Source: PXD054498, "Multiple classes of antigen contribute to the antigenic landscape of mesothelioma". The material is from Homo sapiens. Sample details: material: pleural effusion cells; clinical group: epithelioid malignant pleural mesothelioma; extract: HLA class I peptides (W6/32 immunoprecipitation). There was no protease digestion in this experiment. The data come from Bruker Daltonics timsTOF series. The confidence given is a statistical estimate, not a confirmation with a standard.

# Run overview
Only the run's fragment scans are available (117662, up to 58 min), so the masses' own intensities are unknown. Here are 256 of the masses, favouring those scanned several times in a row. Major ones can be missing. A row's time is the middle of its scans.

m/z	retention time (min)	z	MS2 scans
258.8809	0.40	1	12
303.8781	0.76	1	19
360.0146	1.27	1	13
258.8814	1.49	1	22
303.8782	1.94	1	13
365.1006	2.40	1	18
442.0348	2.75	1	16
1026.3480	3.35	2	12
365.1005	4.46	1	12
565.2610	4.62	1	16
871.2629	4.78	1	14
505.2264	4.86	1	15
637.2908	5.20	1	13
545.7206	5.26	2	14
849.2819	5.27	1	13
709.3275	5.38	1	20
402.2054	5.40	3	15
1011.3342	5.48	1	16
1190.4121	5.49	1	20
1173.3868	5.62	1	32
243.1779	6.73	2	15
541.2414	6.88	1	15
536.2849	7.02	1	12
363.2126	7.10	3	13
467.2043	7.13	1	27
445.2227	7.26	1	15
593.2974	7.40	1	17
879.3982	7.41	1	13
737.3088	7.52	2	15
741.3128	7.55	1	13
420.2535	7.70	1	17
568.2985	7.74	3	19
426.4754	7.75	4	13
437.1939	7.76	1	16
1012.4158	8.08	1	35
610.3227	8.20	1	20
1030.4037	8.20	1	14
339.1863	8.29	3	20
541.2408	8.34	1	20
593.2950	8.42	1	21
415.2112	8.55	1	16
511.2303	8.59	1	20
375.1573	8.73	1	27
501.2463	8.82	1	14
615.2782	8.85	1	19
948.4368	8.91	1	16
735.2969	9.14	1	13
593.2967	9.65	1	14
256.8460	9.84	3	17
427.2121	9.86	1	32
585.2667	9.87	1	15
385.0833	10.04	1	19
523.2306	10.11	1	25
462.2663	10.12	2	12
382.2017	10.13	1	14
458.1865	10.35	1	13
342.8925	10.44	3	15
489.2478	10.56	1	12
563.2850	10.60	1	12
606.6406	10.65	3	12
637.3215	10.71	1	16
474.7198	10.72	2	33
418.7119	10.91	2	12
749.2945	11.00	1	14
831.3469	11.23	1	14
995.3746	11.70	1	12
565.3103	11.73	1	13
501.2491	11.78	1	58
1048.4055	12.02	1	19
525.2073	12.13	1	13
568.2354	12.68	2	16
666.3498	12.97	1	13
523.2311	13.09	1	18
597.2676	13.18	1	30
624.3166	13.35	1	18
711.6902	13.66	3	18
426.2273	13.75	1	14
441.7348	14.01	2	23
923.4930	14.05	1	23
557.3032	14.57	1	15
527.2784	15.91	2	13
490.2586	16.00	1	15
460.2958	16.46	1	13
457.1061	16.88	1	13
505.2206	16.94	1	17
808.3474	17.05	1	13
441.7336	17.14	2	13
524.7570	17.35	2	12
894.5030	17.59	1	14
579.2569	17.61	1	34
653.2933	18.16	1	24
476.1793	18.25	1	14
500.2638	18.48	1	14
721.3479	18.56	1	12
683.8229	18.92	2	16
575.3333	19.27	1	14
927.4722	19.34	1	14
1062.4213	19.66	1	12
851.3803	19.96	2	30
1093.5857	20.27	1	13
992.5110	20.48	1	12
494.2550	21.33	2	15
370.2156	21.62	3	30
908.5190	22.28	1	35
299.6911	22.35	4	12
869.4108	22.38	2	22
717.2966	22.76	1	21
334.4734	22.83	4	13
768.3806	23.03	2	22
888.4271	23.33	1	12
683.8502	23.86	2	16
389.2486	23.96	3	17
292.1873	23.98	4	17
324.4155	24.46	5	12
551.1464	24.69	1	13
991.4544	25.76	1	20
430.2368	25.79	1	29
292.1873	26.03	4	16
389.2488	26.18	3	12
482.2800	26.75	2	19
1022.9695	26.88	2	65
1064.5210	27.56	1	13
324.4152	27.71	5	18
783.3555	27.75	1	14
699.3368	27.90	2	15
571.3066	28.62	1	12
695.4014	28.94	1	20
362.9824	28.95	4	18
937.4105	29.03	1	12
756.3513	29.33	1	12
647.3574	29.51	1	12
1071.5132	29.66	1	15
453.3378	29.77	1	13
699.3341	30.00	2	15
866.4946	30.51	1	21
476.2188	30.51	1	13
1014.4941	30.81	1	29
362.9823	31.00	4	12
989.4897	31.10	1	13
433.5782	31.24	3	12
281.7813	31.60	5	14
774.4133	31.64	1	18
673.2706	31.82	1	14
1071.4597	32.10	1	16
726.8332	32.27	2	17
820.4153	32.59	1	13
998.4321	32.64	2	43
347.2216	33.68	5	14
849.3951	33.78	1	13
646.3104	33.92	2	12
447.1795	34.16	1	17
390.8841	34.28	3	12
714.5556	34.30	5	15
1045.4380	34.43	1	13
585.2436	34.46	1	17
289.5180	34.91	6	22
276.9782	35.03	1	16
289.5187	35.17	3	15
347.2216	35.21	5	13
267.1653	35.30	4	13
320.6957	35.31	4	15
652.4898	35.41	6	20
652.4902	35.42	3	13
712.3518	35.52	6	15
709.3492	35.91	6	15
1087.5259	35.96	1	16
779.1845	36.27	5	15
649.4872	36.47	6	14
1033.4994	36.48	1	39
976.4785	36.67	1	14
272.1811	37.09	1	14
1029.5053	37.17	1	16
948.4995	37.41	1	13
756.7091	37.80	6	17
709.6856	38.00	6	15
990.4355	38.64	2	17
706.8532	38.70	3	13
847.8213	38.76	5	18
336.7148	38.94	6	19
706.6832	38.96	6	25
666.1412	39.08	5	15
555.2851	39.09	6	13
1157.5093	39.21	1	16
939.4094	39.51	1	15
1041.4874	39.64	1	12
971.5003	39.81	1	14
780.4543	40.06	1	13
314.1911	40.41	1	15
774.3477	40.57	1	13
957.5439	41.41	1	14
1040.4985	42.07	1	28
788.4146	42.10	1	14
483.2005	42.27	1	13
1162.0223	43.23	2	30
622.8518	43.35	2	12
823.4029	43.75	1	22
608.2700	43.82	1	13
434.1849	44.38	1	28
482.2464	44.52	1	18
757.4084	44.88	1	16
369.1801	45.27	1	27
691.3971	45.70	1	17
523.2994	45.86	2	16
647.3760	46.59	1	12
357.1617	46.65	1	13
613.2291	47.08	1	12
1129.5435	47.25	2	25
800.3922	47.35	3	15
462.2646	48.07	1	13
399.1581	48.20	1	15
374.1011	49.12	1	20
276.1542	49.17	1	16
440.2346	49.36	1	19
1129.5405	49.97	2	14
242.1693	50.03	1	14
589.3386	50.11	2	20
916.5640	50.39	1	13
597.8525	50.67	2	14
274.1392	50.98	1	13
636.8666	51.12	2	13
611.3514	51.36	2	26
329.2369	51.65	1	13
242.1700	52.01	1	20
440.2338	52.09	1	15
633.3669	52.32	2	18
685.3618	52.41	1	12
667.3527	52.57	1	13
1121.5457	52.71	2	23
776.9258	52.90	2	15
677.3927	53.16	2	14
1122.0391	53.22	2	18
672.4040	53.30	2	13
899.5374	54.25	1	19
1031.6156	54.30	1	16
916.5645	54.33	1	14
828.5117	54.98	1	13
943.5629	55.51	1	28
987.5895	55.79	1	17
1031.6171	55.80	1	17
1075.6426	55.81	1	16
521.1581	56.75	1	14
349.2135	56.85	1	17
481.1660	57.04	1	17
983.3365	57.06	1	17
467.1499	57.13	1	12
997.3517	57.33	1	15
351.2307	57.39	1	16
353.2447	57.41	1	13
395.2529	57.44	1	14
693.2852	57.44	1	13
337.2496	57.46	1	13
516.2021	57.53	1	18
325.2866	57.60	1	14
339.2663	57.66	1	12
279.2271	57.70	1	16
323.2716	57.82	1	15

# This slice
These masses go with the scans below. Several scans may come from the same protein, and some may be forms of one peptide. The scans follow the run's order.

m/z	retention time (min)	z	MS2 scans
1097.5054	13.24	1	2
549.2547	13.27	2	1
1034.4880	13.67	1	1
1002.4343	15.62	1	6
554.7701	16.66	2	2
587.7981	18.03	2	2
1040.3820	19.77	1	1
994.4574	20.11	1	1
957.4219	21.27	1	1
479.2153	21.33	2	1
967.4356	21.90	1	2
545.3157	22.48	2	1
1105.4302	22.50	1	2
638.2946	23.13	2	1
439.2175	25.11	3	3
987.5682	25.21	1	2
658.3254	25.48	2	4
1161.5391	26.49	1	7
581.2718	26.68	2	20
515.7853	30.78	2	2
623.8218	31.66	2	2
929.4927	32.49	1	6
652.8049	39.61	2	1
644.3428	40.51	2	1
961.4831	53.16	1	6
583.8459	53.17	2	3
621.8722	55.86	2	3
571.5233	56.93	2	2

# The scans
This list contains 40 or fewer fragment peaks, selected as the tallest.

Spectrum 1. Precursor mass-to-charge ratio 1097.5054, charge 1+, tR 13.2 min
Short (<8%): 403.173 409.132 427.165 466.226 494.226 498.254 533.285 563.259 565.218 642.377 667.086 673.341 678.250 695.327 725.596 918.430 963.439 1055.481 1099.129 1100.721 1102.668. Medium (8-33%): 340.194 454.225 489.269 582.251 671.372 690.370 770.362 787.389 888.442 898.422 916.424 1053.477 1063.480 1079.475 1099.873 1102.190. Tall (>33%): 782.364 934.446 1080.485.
Best candidate: VTDSIRDEY, probability 99%
Ions assigned: 582.251 = y(4), 695.327 = y(5), 782.364 = y(6), 403.173 = b(4), 787.389 = b(7), 916.424 = b(8), 565.218 = y(4)-NH3, 498.254 = b(5)-H2O, 770.362 = b(7)-NH3, 898.422 = b(8)-H2O, 888.442 = a(8), 1079.475 = p-H2O, 1080.485 = p-NH3

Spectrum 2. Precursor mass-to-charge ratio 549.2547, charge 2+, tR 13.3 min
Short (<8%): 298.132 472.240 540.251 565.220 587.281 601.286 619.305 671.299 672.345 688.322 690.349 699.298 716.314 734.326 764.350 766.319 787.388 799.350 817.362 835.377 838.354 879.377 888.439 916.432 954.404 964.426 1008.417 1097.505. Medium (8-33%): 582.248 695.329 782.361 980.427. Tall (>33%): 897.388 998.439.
Same neutral mass as scan 1, at another charge and at about the same time. Recurring here: scan 1's b(7), b(8), y(4), y(5) and y(6).
Best candidate: VTDSIRDEY, probability 99%
Ions assigned: 582.248 = y(4), 695.329 = y(5), 782.361 = y(6), 897.388 = y(7), 998.439 = y(8), 787.388 = b(7), 916.432 = b(8), 565.220 = y(4)-NH3, 764.350 = y(6)-H2O, 879.377 = y(7)-H2O, 980.427 = y(8)-H2O, 888.439 = a(8), 540.251 = p-H2O^2+, 1097.505 = p

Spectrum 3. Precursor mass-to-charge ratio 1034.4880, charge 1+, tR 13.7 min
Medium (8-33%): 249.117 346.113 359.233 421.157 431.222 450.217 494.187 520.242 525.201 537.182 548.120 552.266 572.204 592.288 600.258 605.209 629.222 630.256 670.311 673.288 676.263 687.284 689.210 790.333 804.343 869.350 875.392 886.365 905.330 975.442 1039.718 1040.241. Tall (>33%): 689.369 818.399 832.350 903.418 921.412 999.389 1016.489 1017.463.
Best candidate: SEEMQARAL, probability 99%
Ions assigned: 359.233 = y(3), 689.369 = y(6), 818.399 = y(7), 346.113 = b(3), 605.209 = b(5), 676.263 = b(6), 832.350 = b(7), 903.418 = b(8), 886.365 = b(8)-NH3, 804.343 = a(7), 875.392 = a(8), 1016.489 = p-H2O, 1017.463 = p-NH3

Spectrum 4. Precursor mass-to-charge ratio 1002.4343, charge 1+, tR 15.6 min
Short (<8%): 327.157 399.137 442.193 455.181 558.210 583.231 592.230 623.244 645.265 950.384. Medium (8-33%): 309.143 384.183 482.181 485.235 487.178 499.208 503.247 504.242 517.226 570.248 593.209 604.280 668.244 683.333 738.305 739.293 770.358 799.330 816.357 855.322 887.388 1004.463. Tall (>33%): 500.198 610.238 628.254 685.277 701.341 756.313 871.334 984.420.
Best candidate: GEDPTQGADL, probability 99%
Ions assigned: 503.247 = y(5), 604.280 = y(6), 701.341 = y(7), 816.357 = y(8), 399.137 = b(4), 500.198 = b(5), 628.254 = b(6), 685.277 = b(7), 756.313 = b(8), 871.334 = b(9), 485.235 = y(5)-H2O, 683.333 = y(7)-H2O, 799.330 = y(8)-NH3, 482.181 = b(5)-H2O, 610.238 = b(6)-H2O, 668.244 = b(7)-NH3, 738.305 = b(8)-H2O, 739.293 = b(8)-NH3, 984.420 = p-H2O, 384.183 = internal PTQG, 442.193 = internal DPTQ, 570.248 = internal PTQGAD, 504.242 = y(5) M+1

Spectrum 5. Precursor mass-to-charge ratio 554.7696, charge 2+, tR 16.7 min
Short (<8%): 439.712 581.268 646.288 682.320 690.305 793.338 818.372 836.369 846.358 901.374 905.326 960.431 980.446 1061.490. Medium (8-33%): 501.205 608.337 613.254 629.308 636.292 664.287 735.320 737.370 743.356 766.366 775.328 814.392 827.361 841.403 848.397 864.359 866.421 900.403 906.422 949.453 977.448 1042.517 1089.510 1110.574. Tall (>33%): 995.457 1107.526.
Best candidate: IEEEKNYAL, probability 90%
Ions assigned: 608.337 = y(5), 737.370 = y(6), 866.421 = y(7), 995.457 = y(8), 501.205 = b(4), 629.308 = b(5), 743.356 = b(6), 906.422 = b(7), 977.448 = b(8), 848.397 = y(7)-H2O, 960.431 = b(8)-NH3, 949.453 = a(8)

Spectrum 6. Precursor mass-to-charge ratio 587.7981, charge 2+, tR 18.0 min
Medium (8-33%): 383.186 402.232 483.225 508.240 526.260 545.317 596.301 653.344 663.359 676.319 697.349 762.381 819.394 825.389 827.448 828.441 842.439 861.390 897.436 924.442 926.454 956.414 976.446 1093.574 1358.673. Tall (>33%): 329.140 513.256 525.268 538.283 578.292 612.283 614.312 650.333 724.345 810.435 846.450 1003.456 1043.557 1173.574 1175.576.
Best candidate: AEQPVSQTTTL, probability 90%
Ions assigned: 650.333 = y(6), 846.450 = y(8), 329.140 = b(3), 525.268 = b(5), 612.283 = b(6), 828.441 = y(8)-H2O, 508.240 = b(5)-NH3, 924.442 = b(9)-H2O, 513.256 = internal PVSQT, 614.312 = internal PVSQTT

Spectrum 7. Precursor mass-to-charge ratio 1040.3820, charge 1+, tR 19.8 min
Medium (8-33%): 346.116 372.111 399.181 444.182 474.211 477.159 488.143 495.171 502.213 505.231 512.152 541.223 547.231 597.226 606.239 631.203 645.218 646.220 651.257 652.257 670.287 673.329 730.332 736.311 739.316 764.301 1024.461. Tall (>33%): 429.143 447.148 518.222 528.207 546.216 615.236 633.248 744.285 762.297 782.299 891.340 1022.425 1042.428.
Best candidate: EEMGVSEEM, probability 99%
Ions assigned: 495.171 = y(4), 651.257 = y(6), 782.299 = y(7), 447.148 = b(4), 546.216 = b(5), 633.248 = b(6), 762.297 = b(7), 891.340 = b(8), 477.159 = y(4)-H2O, 764.301 = y(7)-H2O, 429.143 = b(4)-H2O, 528.207 = b(5)-H2O, 615.236 = b(6)-H2O, 744.285 = b(7)-H2O, 518.222 = a(5), 346.116 = internal SEE

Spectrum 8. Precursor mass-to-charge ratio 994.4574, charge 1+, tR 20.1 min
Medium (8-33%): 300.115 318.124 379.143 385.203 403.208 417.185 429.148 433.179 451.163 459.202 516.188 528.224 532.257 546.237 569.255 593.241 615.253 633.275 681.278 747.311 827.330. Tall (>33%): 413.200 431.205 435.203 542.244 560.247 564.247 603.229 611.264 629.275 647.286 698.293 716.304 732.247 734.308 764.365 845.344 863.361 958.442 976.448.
Best candidate: TESIESSEL, probability 99%
Ions assigned: 435.203 = y(4), 564.247 = y(5), 764.365 = y(7), 318.124 = b(3), 431.205 = b(4), 560.247 = b(5), 647.286 = b(6), 734.308 = b(7), 863.361 = b(8), 417.185 = y(4)-H2O, 546.237 = y(5)-H2O, 413.200 = b(4)-H2O, 542.244 = b(5)-H2O, 629.275 = b(6)-H2O, 716.304 = b(7)-H2O, 845.344 = b(8)-H2O, 403.208 = a(4), 532.257 = a(5), 976.448 = p-H2O, 459.202 = internal ESIE

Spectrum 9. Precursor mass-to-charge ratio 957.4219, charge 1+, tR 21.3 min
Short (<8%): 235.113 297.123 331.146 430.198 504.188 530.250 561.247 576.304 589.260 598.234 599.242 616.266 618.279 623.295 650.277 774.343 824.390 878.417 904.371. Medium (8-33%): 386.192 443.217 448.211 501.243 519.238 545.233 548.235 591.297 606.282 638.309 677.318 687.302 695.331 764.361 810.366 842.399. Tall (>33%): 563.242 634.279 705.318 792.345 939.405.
Best candidate: DFGKDAASF, probability 99%
Ions assigned: 638.309 = y(6), 695.331 = y(7), 842.399 = y(8), 448.211 = b(4), 563.242 = b(5), 634.279 = b(6), 705.318 = b(7), 792.345 = b(8), 677.318 = y(7)-H2O, 824.390 = y(8)-H2O, 545.233 = b(5)-H2O, 616.266 = b(6)-H2O, 687.302 = b(7)-H2O, 774.343 = b(8)-H2O, 606.282 = a(6), 764.361 = a(8), 939.405 = p-H2O

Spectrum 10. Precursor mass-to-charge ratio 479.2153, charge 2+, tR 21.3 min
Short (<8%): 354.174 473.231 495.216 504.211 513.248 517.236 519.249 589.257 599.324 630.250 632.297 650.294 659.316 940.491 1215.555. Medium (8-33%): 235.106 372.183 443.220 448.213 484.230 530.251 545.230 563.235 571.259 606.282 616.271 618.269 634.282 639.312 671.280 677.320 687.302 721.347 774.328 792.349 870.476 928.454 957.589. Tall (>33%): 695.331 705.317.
The same neutral mass as scan 9, in a different charge state and at about the same time. Recurring here: scan 9's b(4), b(5), b(6), b(7), b(8) and y(7).
Best candidate: DFGKDAASF, probability 99%
Ions assigned: 695.331 = y(7), 448.213 = b(4), 563.235 = b(5), 634.282 = b(6), 705.317 = b(7), 792.349 = b(8), 677.320 = y(7)-H2O, 545.230 = b(5)-H2O, 616.271 = b(6)-H2O, 687.302 = b(7)-H2O, 774.328 = b(8)-H2O, 235.106 = a(2), 606.282 = a(6), 372.183 = internal GKDA

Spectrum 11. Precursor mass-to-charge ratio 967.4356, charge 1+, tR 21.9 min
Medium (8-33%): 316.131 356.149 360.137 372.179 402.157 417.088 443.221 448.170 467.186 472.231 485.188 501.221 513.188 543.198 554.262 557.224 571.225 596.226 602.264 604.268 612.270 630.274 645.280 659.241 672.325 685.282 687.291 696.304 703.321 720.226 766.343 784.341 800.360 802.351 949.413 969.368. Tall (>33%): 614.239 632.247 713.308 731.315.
Best candidate: TEESGGAVAF, probability 90%
Ions assigned: 360.137 = b(3), 632.247 = b(7), 731.315 = b(8), 802.351 = b(9), 543.198 = b(6)-H2O, 614.239 = b(7)-H2O, 713.308 = b(8)-H2O, 784.341 = b(9)-H2O, 703.321 = a(8), 949.413 = p-H2O

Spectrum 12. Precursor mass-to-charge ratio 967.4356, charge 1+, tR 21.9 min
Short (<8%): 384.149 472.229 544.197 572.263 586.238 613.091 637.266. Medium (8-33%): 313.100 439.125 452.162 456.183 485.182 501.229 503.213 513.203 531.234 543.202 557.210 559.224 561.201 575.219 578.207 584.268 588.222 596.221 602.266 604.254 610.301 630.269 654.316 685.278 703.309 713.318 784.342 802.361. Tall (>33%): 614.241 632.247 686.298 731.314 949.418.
The same precursor as scan 11 and at about the same time. Shared peaks include scan 11's b(7), b(8) and b(9).
Best candidate: TEESGGAVAF, probability 90%
Ions assigned: 561.201 = b(6), 632.247 = b(7), 731.314 = b(8), 802.361 = b(9), 543.202 = b(6)-H2O, 614.241 = b(7)-H2O, 713.318 = b(8)-H2O, 784.342 = b(9)-H2O, 604.254 = a(7), 949.418 = p-H2O, 544.197 = b(6)-H2O M+1

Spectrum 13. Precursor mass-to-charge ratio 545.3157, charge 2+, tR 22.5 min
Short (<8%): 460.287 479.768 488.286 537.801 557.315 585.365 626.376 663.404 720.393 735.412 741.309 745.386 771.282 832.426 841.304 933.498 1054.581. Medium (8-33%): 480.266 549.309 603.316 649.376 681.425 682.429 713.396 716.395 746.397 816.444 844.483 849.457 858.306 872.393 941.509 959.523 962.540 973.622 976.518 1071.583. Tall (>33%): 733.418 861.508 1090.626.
Best candidate: none found

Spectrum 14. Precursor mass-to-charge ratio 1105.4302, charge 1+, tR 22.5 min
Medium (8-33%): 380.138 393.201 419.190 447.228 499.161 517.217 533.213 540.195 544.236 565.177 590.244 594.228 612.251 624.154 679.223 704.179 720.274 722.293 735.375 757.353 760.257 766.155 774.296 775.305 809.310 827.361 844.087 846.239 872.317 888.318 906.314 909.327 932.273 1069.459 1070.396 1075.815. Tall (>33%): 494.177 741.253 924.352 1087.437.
Best candidate: NTDYLDSDY, probability 99%
Ions assigned: 499.161 = y(4), 612.251 = y(5), 775.305 = y(6), 494.177 = b(4), 722.293 = b(6), 809.310 = b(7), 924.352 = b(8), 594.228 = y(5)-H2O, 872.317 = y(7)-H2O, 590.244 = b(5)-NH3, 906.314 = b(8)-H2O, 1087.437 = p-H2O, 380.138 = internal TDY

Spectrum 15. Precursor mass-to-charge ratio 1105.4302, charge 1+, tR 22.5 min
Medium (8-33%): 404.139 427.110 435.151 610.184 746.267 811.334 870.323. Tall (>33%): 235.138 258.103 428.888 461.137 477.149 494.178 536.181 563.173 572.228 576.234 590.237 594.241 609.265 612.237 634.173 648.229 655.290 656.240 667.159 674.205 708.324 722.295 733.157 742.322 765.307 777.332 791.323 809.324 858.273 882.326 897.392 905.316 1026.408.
Same precursor as scan 14 and at about the same time. Recurring here: scan 14's b(4), b(6), b(7) and y(5).
Best candidate: NTDYLDSDY, probability 90%
Ions assigned: 612.237 = y(5), 494.178 = b(4), 722.295 = b(6), 809.324 = b(7), 594.241 = y(5)-H2O, 477.149 = b(4)-NH3, 590.237 = b(5)-NH3, 791.323 = b(7)-H2O

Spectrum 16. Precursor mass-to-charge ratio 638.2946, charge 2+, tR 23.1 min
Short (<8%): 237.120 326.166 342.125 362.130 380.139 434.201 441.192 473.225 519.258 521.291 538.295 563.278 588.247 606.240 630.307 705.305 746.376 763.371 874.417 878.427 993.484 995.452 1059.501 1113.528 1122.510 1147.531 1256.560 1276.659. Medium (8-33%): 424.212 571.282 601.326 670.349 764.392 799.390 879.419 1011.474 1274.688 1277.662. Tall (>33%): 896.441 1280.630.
Best candidate: YTDPEVFKYN, probability 99%
Ions assigned: 424.212 = y(3), 571.282 = y(4), 670.349 = y(5), 799.390 = y(6), 896.441 = y(7), 1011.474 = y(8), 380.139 = b(3), 606.240 = b(5), 705.305 = b(6), 878.427 = y(7)-H2O, 879.419 = y(7)-NH3, 993.484 = y(8)-H2O, 362.130 = b(3)-H2O, 237.120 = a(2), 326.166 = internal PEV, 342.125 = internal DPE, 441.192 = internal DPEV, 538.295 = internal VFKY, 601.326 = internal PEVFK, 764.392 = internal PEVFKY

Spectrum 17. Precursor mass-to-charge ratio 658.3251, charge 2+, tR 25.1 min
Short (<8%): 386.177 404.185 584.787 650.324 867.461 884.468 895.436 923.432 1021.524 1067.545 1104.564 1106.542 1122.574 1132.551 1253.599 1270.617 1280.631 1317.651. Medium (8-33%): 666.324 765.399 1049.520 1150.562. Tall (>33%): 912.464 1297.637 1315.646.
Best candidate: RVHSADVFHTF, probability 99%
Ions assigned: 404.185 = y(3), 650.324 = y(5), 923.432 = y(8), 666.324 = b(6), 765.399 = b(7), 912.464 = b(8), 1049.520 = b(9), 1150.562 = b(10), 386.177 = y(3)-H2O, 895.436 = b(8)-NH3, 1132.551 = b(10)-H2O, 884.468 = a(8), 1021.524 = a(9), 1122.574 = a(10), 1315.646 = p

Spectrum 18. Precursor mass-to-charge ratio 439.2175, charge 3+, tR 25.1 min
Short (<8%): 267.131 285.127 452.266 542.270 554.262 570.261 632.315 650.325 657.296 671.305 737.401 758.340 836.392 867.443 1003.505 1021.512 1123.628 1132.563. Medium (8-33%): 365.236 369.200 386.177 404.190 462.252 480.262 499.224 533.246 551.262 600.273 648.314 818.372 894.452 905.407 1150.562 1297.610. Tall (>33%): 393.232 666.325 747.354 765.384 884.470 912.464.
The same neutral mass as scan 17, at another charge and at about the same time. Recurring here: scan 17's b(6), b(7), b(8), b(10), y(3) and y(5).
Best candidate: RVHSADVFHTF, probability 99%
Ions assigned: 267.131 = y(2), 404.190 = y(3), 551.262 = y(4), 650.325 = y(5), 836.392 = y(7), 393.232 = b(3), 480.262 = b(4), 666.325 = b(6), 765.384 = b(7), 912.464 = b(8), 1150.562 = b(10), 386.177 = y(3)-H2O, 533.246 = y(4)-H2O, 632.315 = y(5)-H2O, 818.372 = y(7)-H2O, 905.407 = y(8)-H2O, 462.252 = b(4)-H2O, 648.314 = b(6)-H2O, 894.452 = b(8)-H2O, 1132.563 = b(10)-H2O, 365.236 = a(3), 452.266 = a(4), 737.401 = a(7), 884.470 = a(8), 285.127 = internal FH, 499.224 = internal DVFH

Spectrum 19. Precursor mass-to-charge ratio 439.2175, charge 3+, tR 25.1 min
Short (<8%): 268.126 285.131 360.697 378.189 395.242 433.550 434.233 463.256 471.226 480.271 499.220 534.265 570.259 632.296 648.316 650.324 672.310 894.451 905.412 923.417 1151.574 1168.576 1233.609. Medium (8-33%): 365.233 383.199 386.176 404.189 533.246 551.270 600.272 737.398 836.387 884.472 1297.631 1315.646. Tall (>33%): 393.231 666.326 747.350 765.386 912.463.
The same precursor as scan 18 and at about the same time. Shared peaks include scan 18's b(3), b(4), b(6), b(7), b(8), y(3), y(5) and y(7).
Best candidate: RVHSADVFHTF, probability 99%
Ions assigned: 404.189 = y(3), 650.324 = y(5), 836.387 = y(7), 923.417 = y(8), 393.231 = b(3), 480.271 = b(4), 666.326 = b(6), 765.386 = b(7), 383.199 = b(7)^2+, 912.463 = b(8), 386.176 = y(3)-H2O, 533.246 = y(4)-H2O, 747.350 = y(6)-H2O, 905.412 = y(8)-H2O, 534.265 = b(5)-NH3, 648.316 = b(6)-H2O, 894.451 = b(8)-H2O, 365.233 = a(3), 737.398 = a(7), 884.472 = a(8), 433.550 = p-NH3^3+, 1315.646 = p, 285.131 = internal FH, 499.220 = internal DVFH

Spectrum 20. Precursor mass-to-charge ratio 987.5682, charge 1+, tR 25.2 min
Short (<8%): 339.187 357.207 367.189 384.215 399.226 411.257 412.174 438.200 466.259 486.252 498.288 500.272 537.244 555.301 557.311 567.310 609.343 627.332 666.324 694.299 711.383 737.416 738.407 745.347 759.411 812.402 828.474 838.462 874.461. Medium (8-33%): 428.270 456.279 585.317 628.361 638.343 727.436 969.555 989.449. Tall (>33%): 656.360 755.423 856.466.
Best candidate: KEVVEAVTI, probability 99%
Ions assigned: 357.207 = b(3), 456.279 = b(4), 585.317 = b(5), 656.360 = b(6), 755.423 = b(7), 856.466 = b(8), 567.310 = b(5)-H2O, 638.343 = b(6)-H2O, 737.416 = b(7)-H2O, 738.407 = b(7)-NH3, 838.462 = b(8)-H2O, 628.361 = a(6), 727.436 = a(7), 828.474 = a(8), 969.555 = p-H2O, 399.226 = internal VVEA

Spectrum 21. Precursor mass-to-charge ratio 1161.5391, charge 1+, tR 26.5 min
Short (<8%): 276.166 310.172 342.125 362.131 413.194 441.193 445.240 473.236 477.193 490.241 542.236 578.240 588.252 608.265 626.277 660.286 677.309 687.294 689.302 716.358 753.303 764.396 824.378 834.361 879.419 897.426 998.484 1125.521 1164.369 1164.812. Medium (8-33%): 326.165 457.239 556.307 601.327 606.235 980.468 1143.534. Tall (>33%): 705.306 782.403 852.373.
Against scan 16, this peptide measures about 114.04 Da lighter. The peaks in common include that scan's b(5) and b(6). Shifted by that mass: scan 16's y(3) to 310.172 (y(2) here), y(4) to 457.239 (y(3) here), y(5) to 556.307 (y(4) here), y(7) to 782.403 (y(6) here), y(8) to 897.426 (y(7) here).
Best candidate: YTDPEVFKY, probability 99%
Ions assigned: 310.172 = y(2), 457.239 = y(3), 556.307 = y(4), 782.403 = y(6), 897.426 = y(7), 998.484 = y(8), 477.193 = b(4), 606.235 = b(5), 705.306 = b(6), 852.373 = b(7), 980.468 = b(8), 764.396 = y(6)-H2O, 879.419 = y(7)-H2O, 687.294 = b(6)-H2O, 834.361 = b(7)-H2O, 578.240 = a(5), 677.309 = a(6), 824.378 = a(7), 1143.534 = p-H2O, 276.166 = internal FK, 326.165 = internal PEV, 342.125 = internal DPE, 441.193 = internal DPEV, 473.236 = internal PEVF, 601.327 = internal PEVFK

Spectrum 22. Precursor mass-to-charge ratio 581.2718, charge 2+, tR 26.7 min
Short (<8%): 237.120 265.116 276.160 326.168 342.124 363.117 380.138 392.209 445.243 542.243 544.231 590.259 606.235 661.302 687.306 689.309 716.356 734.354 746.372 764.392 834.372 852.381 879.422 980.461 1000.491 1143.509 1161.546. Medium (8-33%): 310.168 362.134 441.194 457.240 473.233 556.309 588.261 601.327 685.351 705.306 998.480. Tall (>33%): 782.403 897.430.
The same neutral mass as scan 21, in a different charge state and at about the same time. Recurring here: scan 21's b(7), b(8), y(2), y(3), y(4), y(6), y(7) and y(8).
Best candidate: YTDPEVFKY, probability 99%
Ions assigned: 310.168 = y(2), 457.240 = y(3), 556.309 = y(4), 685.351 = y(5), 782.403 = y(6), 897.430 = y(7), 998.480 = y(8), 265.116 = b(2), 380.138 = b(3), 606.235 = b(5), 705.306 = b(6), 852.381 = b(7), 980.461 = b(8), 764.392 = y(6)-H2O, 879.422 = y(7)-H2O, 362.134 = b(3)-H2O, 687.306 = b(6)-H2O, 834.372 = b(7)-H2O, 237.120 = a(2), 1161.546 = p, 326.168 = internal PEV, 342.124 = internal DPE, 441.194 = internal DPEV, 473.233 = internal PEVF, 601.327 = internal PEVFK

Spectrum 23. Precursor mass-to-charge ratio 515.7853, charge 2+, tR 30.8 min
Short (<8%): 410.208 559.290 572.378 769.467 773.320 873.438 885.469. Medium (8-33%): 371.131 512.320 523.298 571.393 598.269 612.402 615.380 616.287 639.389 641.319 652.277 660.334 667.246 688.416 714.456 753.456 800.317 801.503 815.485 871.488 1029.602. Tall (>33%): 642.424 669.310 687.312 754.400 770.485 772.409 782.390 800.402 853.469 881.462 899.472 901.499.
Best candidate: EMQARALVL, probability 99%
Ions assigned: 571.393 = y(5), 642.424 = y(6), 770.485 = y(7), 901.499 = y(8), 616.287 = b(5), 687.312 = b(6), 800.402 = b(7), 899.472 = b(8), 753.456 = y(7)-NH3, 371.131 = b(3)-H2O, 598.269 = b(5)-H2O, 669.310 = b(6)-H2O, 782.390 = b(7)-H2O, 881.462 = b(8)-H2O, 772.409 = a(7), 871.488 = a(8)

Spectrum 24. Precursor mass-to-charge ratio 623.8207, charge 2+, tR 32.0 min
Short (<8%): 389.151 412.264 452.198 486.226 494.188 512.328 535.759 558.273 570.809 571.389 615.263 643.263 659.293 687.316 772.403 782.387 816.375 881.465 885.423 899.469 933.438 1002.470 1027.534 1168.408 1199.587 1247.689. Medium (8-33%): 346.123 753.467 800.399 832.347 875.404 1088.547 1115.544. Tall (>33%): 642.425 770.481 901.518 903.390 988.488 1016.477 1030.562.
Compared with scan 3, the neutral mass is about 212.15 Da heavier. Recurring here: that scan's b(7). Shifted by that mass: scan 3's b(8) to 1115.544 (b(10) here), y(3) to 571.389 (y(5) here), y(6) to 901.518 (y(8) here), y(7) to 1030.562 (y(9) here).
Best candidate: SEEMQARALVL, probability 99%
Ions assigned: 571.389 = y(5), 642.425 = y(6), 770.481 = y(7), 901.518 = y(8), 1030.562 = y(9), 346.123 = b(3), 832.347 = b(7), 903.390 = b(8), 452.198 = b(8)^2+, 1016.477 = b(9), 1115.544 = b(10), 558.273 = b(10)^2+, 875.404 = a(8), 988.488 = a(9), 389.151 = internal EMQ, 412.264 = internal ARAL

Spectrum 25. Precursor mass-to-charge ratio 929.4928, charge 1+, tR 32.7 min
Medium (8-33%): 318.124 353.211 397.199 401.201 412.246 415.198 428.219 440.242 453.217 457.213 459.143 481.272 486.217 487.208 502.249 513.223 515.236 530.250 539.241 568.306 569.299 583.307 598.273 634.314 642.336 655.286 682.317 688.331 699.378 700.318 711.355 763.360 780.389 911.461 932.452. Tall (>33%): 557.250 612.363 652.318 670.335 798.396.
Best candidate: TESPAALQL, probability 99%
Ions assigned: 612.363 = y(6), 699.378 = y(7), 318.124 = b(3), 486.217 = b(5), 557.250 = b(6), 670.335 = b(7), 798.396 = b(8), 539.241 = b(6)-H2O, 652.318 = b(7)-H2O, 780.389 = b(8)-H2O, 642.336 = a(7), 911.461 = p-H2O, 353.211 = internal PAAL, 481.272 = internal PAALQ

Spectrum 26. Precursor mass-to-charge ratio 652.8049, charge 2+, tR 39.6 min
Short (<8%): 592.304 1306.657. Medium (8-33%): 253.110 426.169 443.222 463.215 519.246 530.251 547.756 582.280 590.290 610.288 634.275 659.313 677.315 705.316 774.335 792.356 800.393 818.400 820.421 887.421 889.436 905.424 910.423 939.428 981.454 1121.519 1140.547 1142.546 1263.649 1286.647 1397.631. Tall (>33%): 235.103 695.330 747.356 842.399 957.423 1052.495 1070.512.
Relative to scan 10, the neutral mass is about 347.18 Da heavier. The peaks in common include scan 10's y(7). Shifted by that mass: scan 10's b(5) to 910.423 (b(8) here), b(6) to 981.454 (b(9) here), b(7) to 1052.495 (b(10) here).
Best candidate: YALDFGKDAASF, probability 99%
Ions assigned: 695.330 = y(7), 842.399 = y(8), 957.423 = y(9), 1070.512 = y(10), 235.103 = b(2), 463.215 = b(4), 610.288 = b(5), 910.423 = b(8), 981.454 = b(9), 1052.495 = b(10), 677.315 = y(7)-H2O, 1121.519 = b(11)-H2O, 582.280 = a(5)

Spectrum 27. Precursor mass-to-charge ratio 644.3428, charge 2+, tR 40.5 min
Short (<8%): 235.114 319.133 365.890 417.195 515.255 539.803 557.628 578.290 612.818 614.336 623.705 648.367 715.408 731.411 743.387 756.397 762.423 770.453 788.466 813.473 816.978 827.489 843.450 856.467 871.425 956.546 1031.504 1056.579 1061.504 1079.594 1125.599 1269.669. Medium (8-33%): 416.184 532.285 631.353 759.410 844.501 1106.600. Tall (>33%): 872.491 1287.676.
Best candidate: RIFDVQLPHY, probability 99%
Ions assigned: 319.133 = y(2), 416.184 = y(3), 756.397 = y(6), 871.425 = y(7), 532.285 = b(4), 631.353 = b(5), 759.410 = b(6), 872.491 = b(7), 1106.600 = b(9), 515.255 = b(4)-NH3, 731.411 = a(6), 844.501 = a(7), 1287.676 = p, 235.114 = internal PH, 417.195 = y(3) M+1

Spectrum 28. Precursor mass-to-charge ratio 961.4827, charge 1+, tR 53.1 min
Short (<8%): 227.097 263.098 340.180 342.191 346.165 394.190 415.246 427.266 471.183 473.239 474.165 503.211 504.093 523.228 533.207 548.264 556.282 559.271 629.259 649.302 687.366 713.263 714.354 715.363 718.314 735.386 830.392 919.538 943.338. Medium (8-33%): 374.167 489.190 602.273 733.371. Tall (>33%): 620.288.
Best candidate: VEIPEFDL, probability 99%
Ions assigned: 394.190 = y(3), 523.228 = y(4), 620.288 = y(5), 733.371 = y(6), 342.191 = b(3), 715.363 = b(6), 830.392 = b(7), 602.273 = y(5)-H2O, 687.366 = a(6), 227.097 = internal PE, 263.098 = internal FD, 340.180 = internal EIP, 374.167 = internal PEF, 489.190 = internal PEFD

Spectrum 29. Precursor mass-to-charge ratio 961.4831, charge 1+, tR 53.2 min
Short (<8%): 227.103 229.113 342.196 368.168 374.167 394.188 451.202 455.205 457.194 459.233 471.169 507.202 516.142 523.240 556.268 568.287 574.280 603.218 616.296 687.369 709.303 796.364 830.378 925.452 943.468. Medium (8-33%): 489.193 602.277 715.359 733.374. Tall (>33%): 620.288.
Same precursor as scan 28 and at about the same time. Shared peaks include scan 28's b(3), b(6), b(7), y(3), y(4), y(5) and y(6).
Best candidate: VEIPEFDL, probability 99%
Ions assigned: 394.188 = y(3), 523.240 = y(4), 620.288 = y(5), 733.374 = y(6), 229.113 = b(2), 342.196 = b(3), 568.287 = b(5), 715.359 = b(6), 830.378 = b(7), 602.277 = y(5)-H2O, 943.468 = p-H2O, 227.103 = internal PE, 374.167 = internal PEF, 489.193 = internal PEFD

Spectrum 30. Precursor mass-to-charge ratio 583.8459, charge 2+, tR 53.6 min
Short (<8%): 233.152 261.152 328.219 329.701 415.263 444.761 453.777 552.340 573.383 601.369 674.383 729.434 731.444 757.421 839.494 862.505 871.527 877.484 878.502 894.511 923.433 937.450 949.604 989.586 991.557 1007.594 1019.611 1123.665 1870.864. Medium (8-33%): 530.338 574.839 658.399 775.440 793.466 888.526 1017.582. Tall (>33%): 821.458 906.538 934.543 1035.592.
Best candidate: FLLRAGYLTL, probability 99%
Ions assigned: 233.152 = y(2), 793.466 = y(7), 906.538 = y(8), 453.777 = y(8)^2+, 1019.611 = y(9), 261.152 = b(2), 530.338 = b(4), 601.369 = b(5), 658.399 = b(6), 329.701 = b(6)^2+, 821.458 = b(7), 934.543 = b(8), 1035.592 = b(9), 328.219 = y(3)-H2O, 775.440 = y(7)-H2O, 888.526 = y(8)-H2O, 444.761 = y(8)-H2O^2+, 1017.582 = b(9)-H2O, 573.383 = a(5), 1007.594 = a(9), 574.839 = p-H2O^2+

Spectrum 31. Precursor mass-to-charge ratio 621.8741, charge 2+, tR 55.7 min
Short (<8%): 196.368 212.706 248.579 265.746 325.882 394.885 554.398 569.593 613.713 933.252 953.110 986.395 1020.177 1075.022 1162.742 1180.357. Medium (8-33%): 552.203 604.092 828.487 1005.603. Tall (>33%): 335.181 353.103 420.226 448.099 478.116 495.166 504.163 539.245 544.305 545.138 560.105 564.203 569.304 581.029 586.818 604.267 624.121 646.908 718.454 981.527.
Best candidate: unknown

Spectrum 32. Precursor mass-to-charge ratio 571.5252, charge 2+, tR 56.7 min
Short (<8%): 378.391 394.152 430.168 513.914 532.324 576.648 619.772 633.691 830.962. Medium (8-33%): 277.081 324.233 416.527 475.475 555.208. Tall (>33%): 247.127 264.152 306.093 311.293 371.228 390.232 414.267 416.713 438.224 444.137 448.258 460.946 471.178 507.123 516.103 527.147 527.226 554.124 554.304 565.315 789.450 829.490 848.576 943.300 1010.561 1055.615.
Best candidate: no reliable match

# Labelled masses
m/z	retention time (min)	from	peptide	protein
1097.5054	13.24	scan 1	VTDSIRDEY	DNM1L
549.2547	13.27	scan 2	VTDSIRDEY	DNM1L
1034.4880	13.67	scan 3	SEEMQARAL	PTGIS
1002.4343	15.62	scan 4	GEDPTQGADL	AKAP12
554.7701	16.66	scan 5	IEEEKNYAL	RPTOR
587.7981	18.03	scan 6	AEQPVSQTTTL	PTGIS
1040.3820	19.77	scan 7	EEMGVSEEM	PTGIS
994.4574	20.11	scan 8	TESIESSEL	AKAP12
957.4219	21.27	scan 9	DFGKDAASF	PTGIS
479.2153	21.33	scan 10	DFGKDAASF	PTGIS
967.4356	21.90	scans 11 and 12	TEESGGAVAF	RPTOR
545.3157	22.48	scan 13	no label	-
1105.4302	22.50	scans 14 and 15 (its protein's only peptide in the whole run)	NTDYLDSDY	ENDOD1 (rests on one peptide)
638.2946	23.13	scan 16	YTDPEVFKYN	PTGIS
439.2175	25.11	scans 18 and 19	RVHSADVFHTF	PTGIS
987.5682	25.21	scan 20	KEVVEAVTI	RPL3
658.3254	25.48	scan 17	RVHSADVFHTF	PTGIS
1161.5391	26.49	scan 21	YTDPEVFKY	PTGIS
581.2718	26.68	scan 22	YTDPEVFKY	PTGIS
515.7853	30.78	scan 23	EMQARALVL	PTGIS
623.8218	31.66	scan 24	SEEMQARALVL	PTGIS
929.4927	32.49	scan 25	TESPAALQL	STOM
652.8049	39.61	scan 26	YALDFGKDAASF	PTGIS
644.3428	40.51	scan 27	RIFDVQLPHY	PTGIS
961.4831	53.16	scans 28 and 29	VEIPEFDL	PTGIS
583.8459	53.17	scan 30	FLLRAGYLTL	PTGIS
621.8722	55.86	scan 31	no label	-
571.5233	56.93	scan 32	no label	-

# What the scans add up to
- Scans 3, 6, 7, 9, 10, 16, 17, 18, 19, 21, 22, 23, 24, 26, 27, 28, 29 and 30: 13 peptides of Prostacyclin synthase (PTGIS, Q16647). These scans cover residues 42-53, 106-115, 171-180, 197-207, 264-279, 320-330, 398-407 and 471-478 of its 500 residues.
- Scans 4 and 8: 2 peptides of A-kinase anchor protein 12 (AKAP12, Q02952). These scans cover residues 473-482 and 1127-1135 of its 1782 residues.
- Scans 5, 11 and 12: 2 peptides of Regulatory-associated protein of mTOR (RPTOR, Q8N122). These scans cover residues 686-694 and 745-754 of its 1335 residues.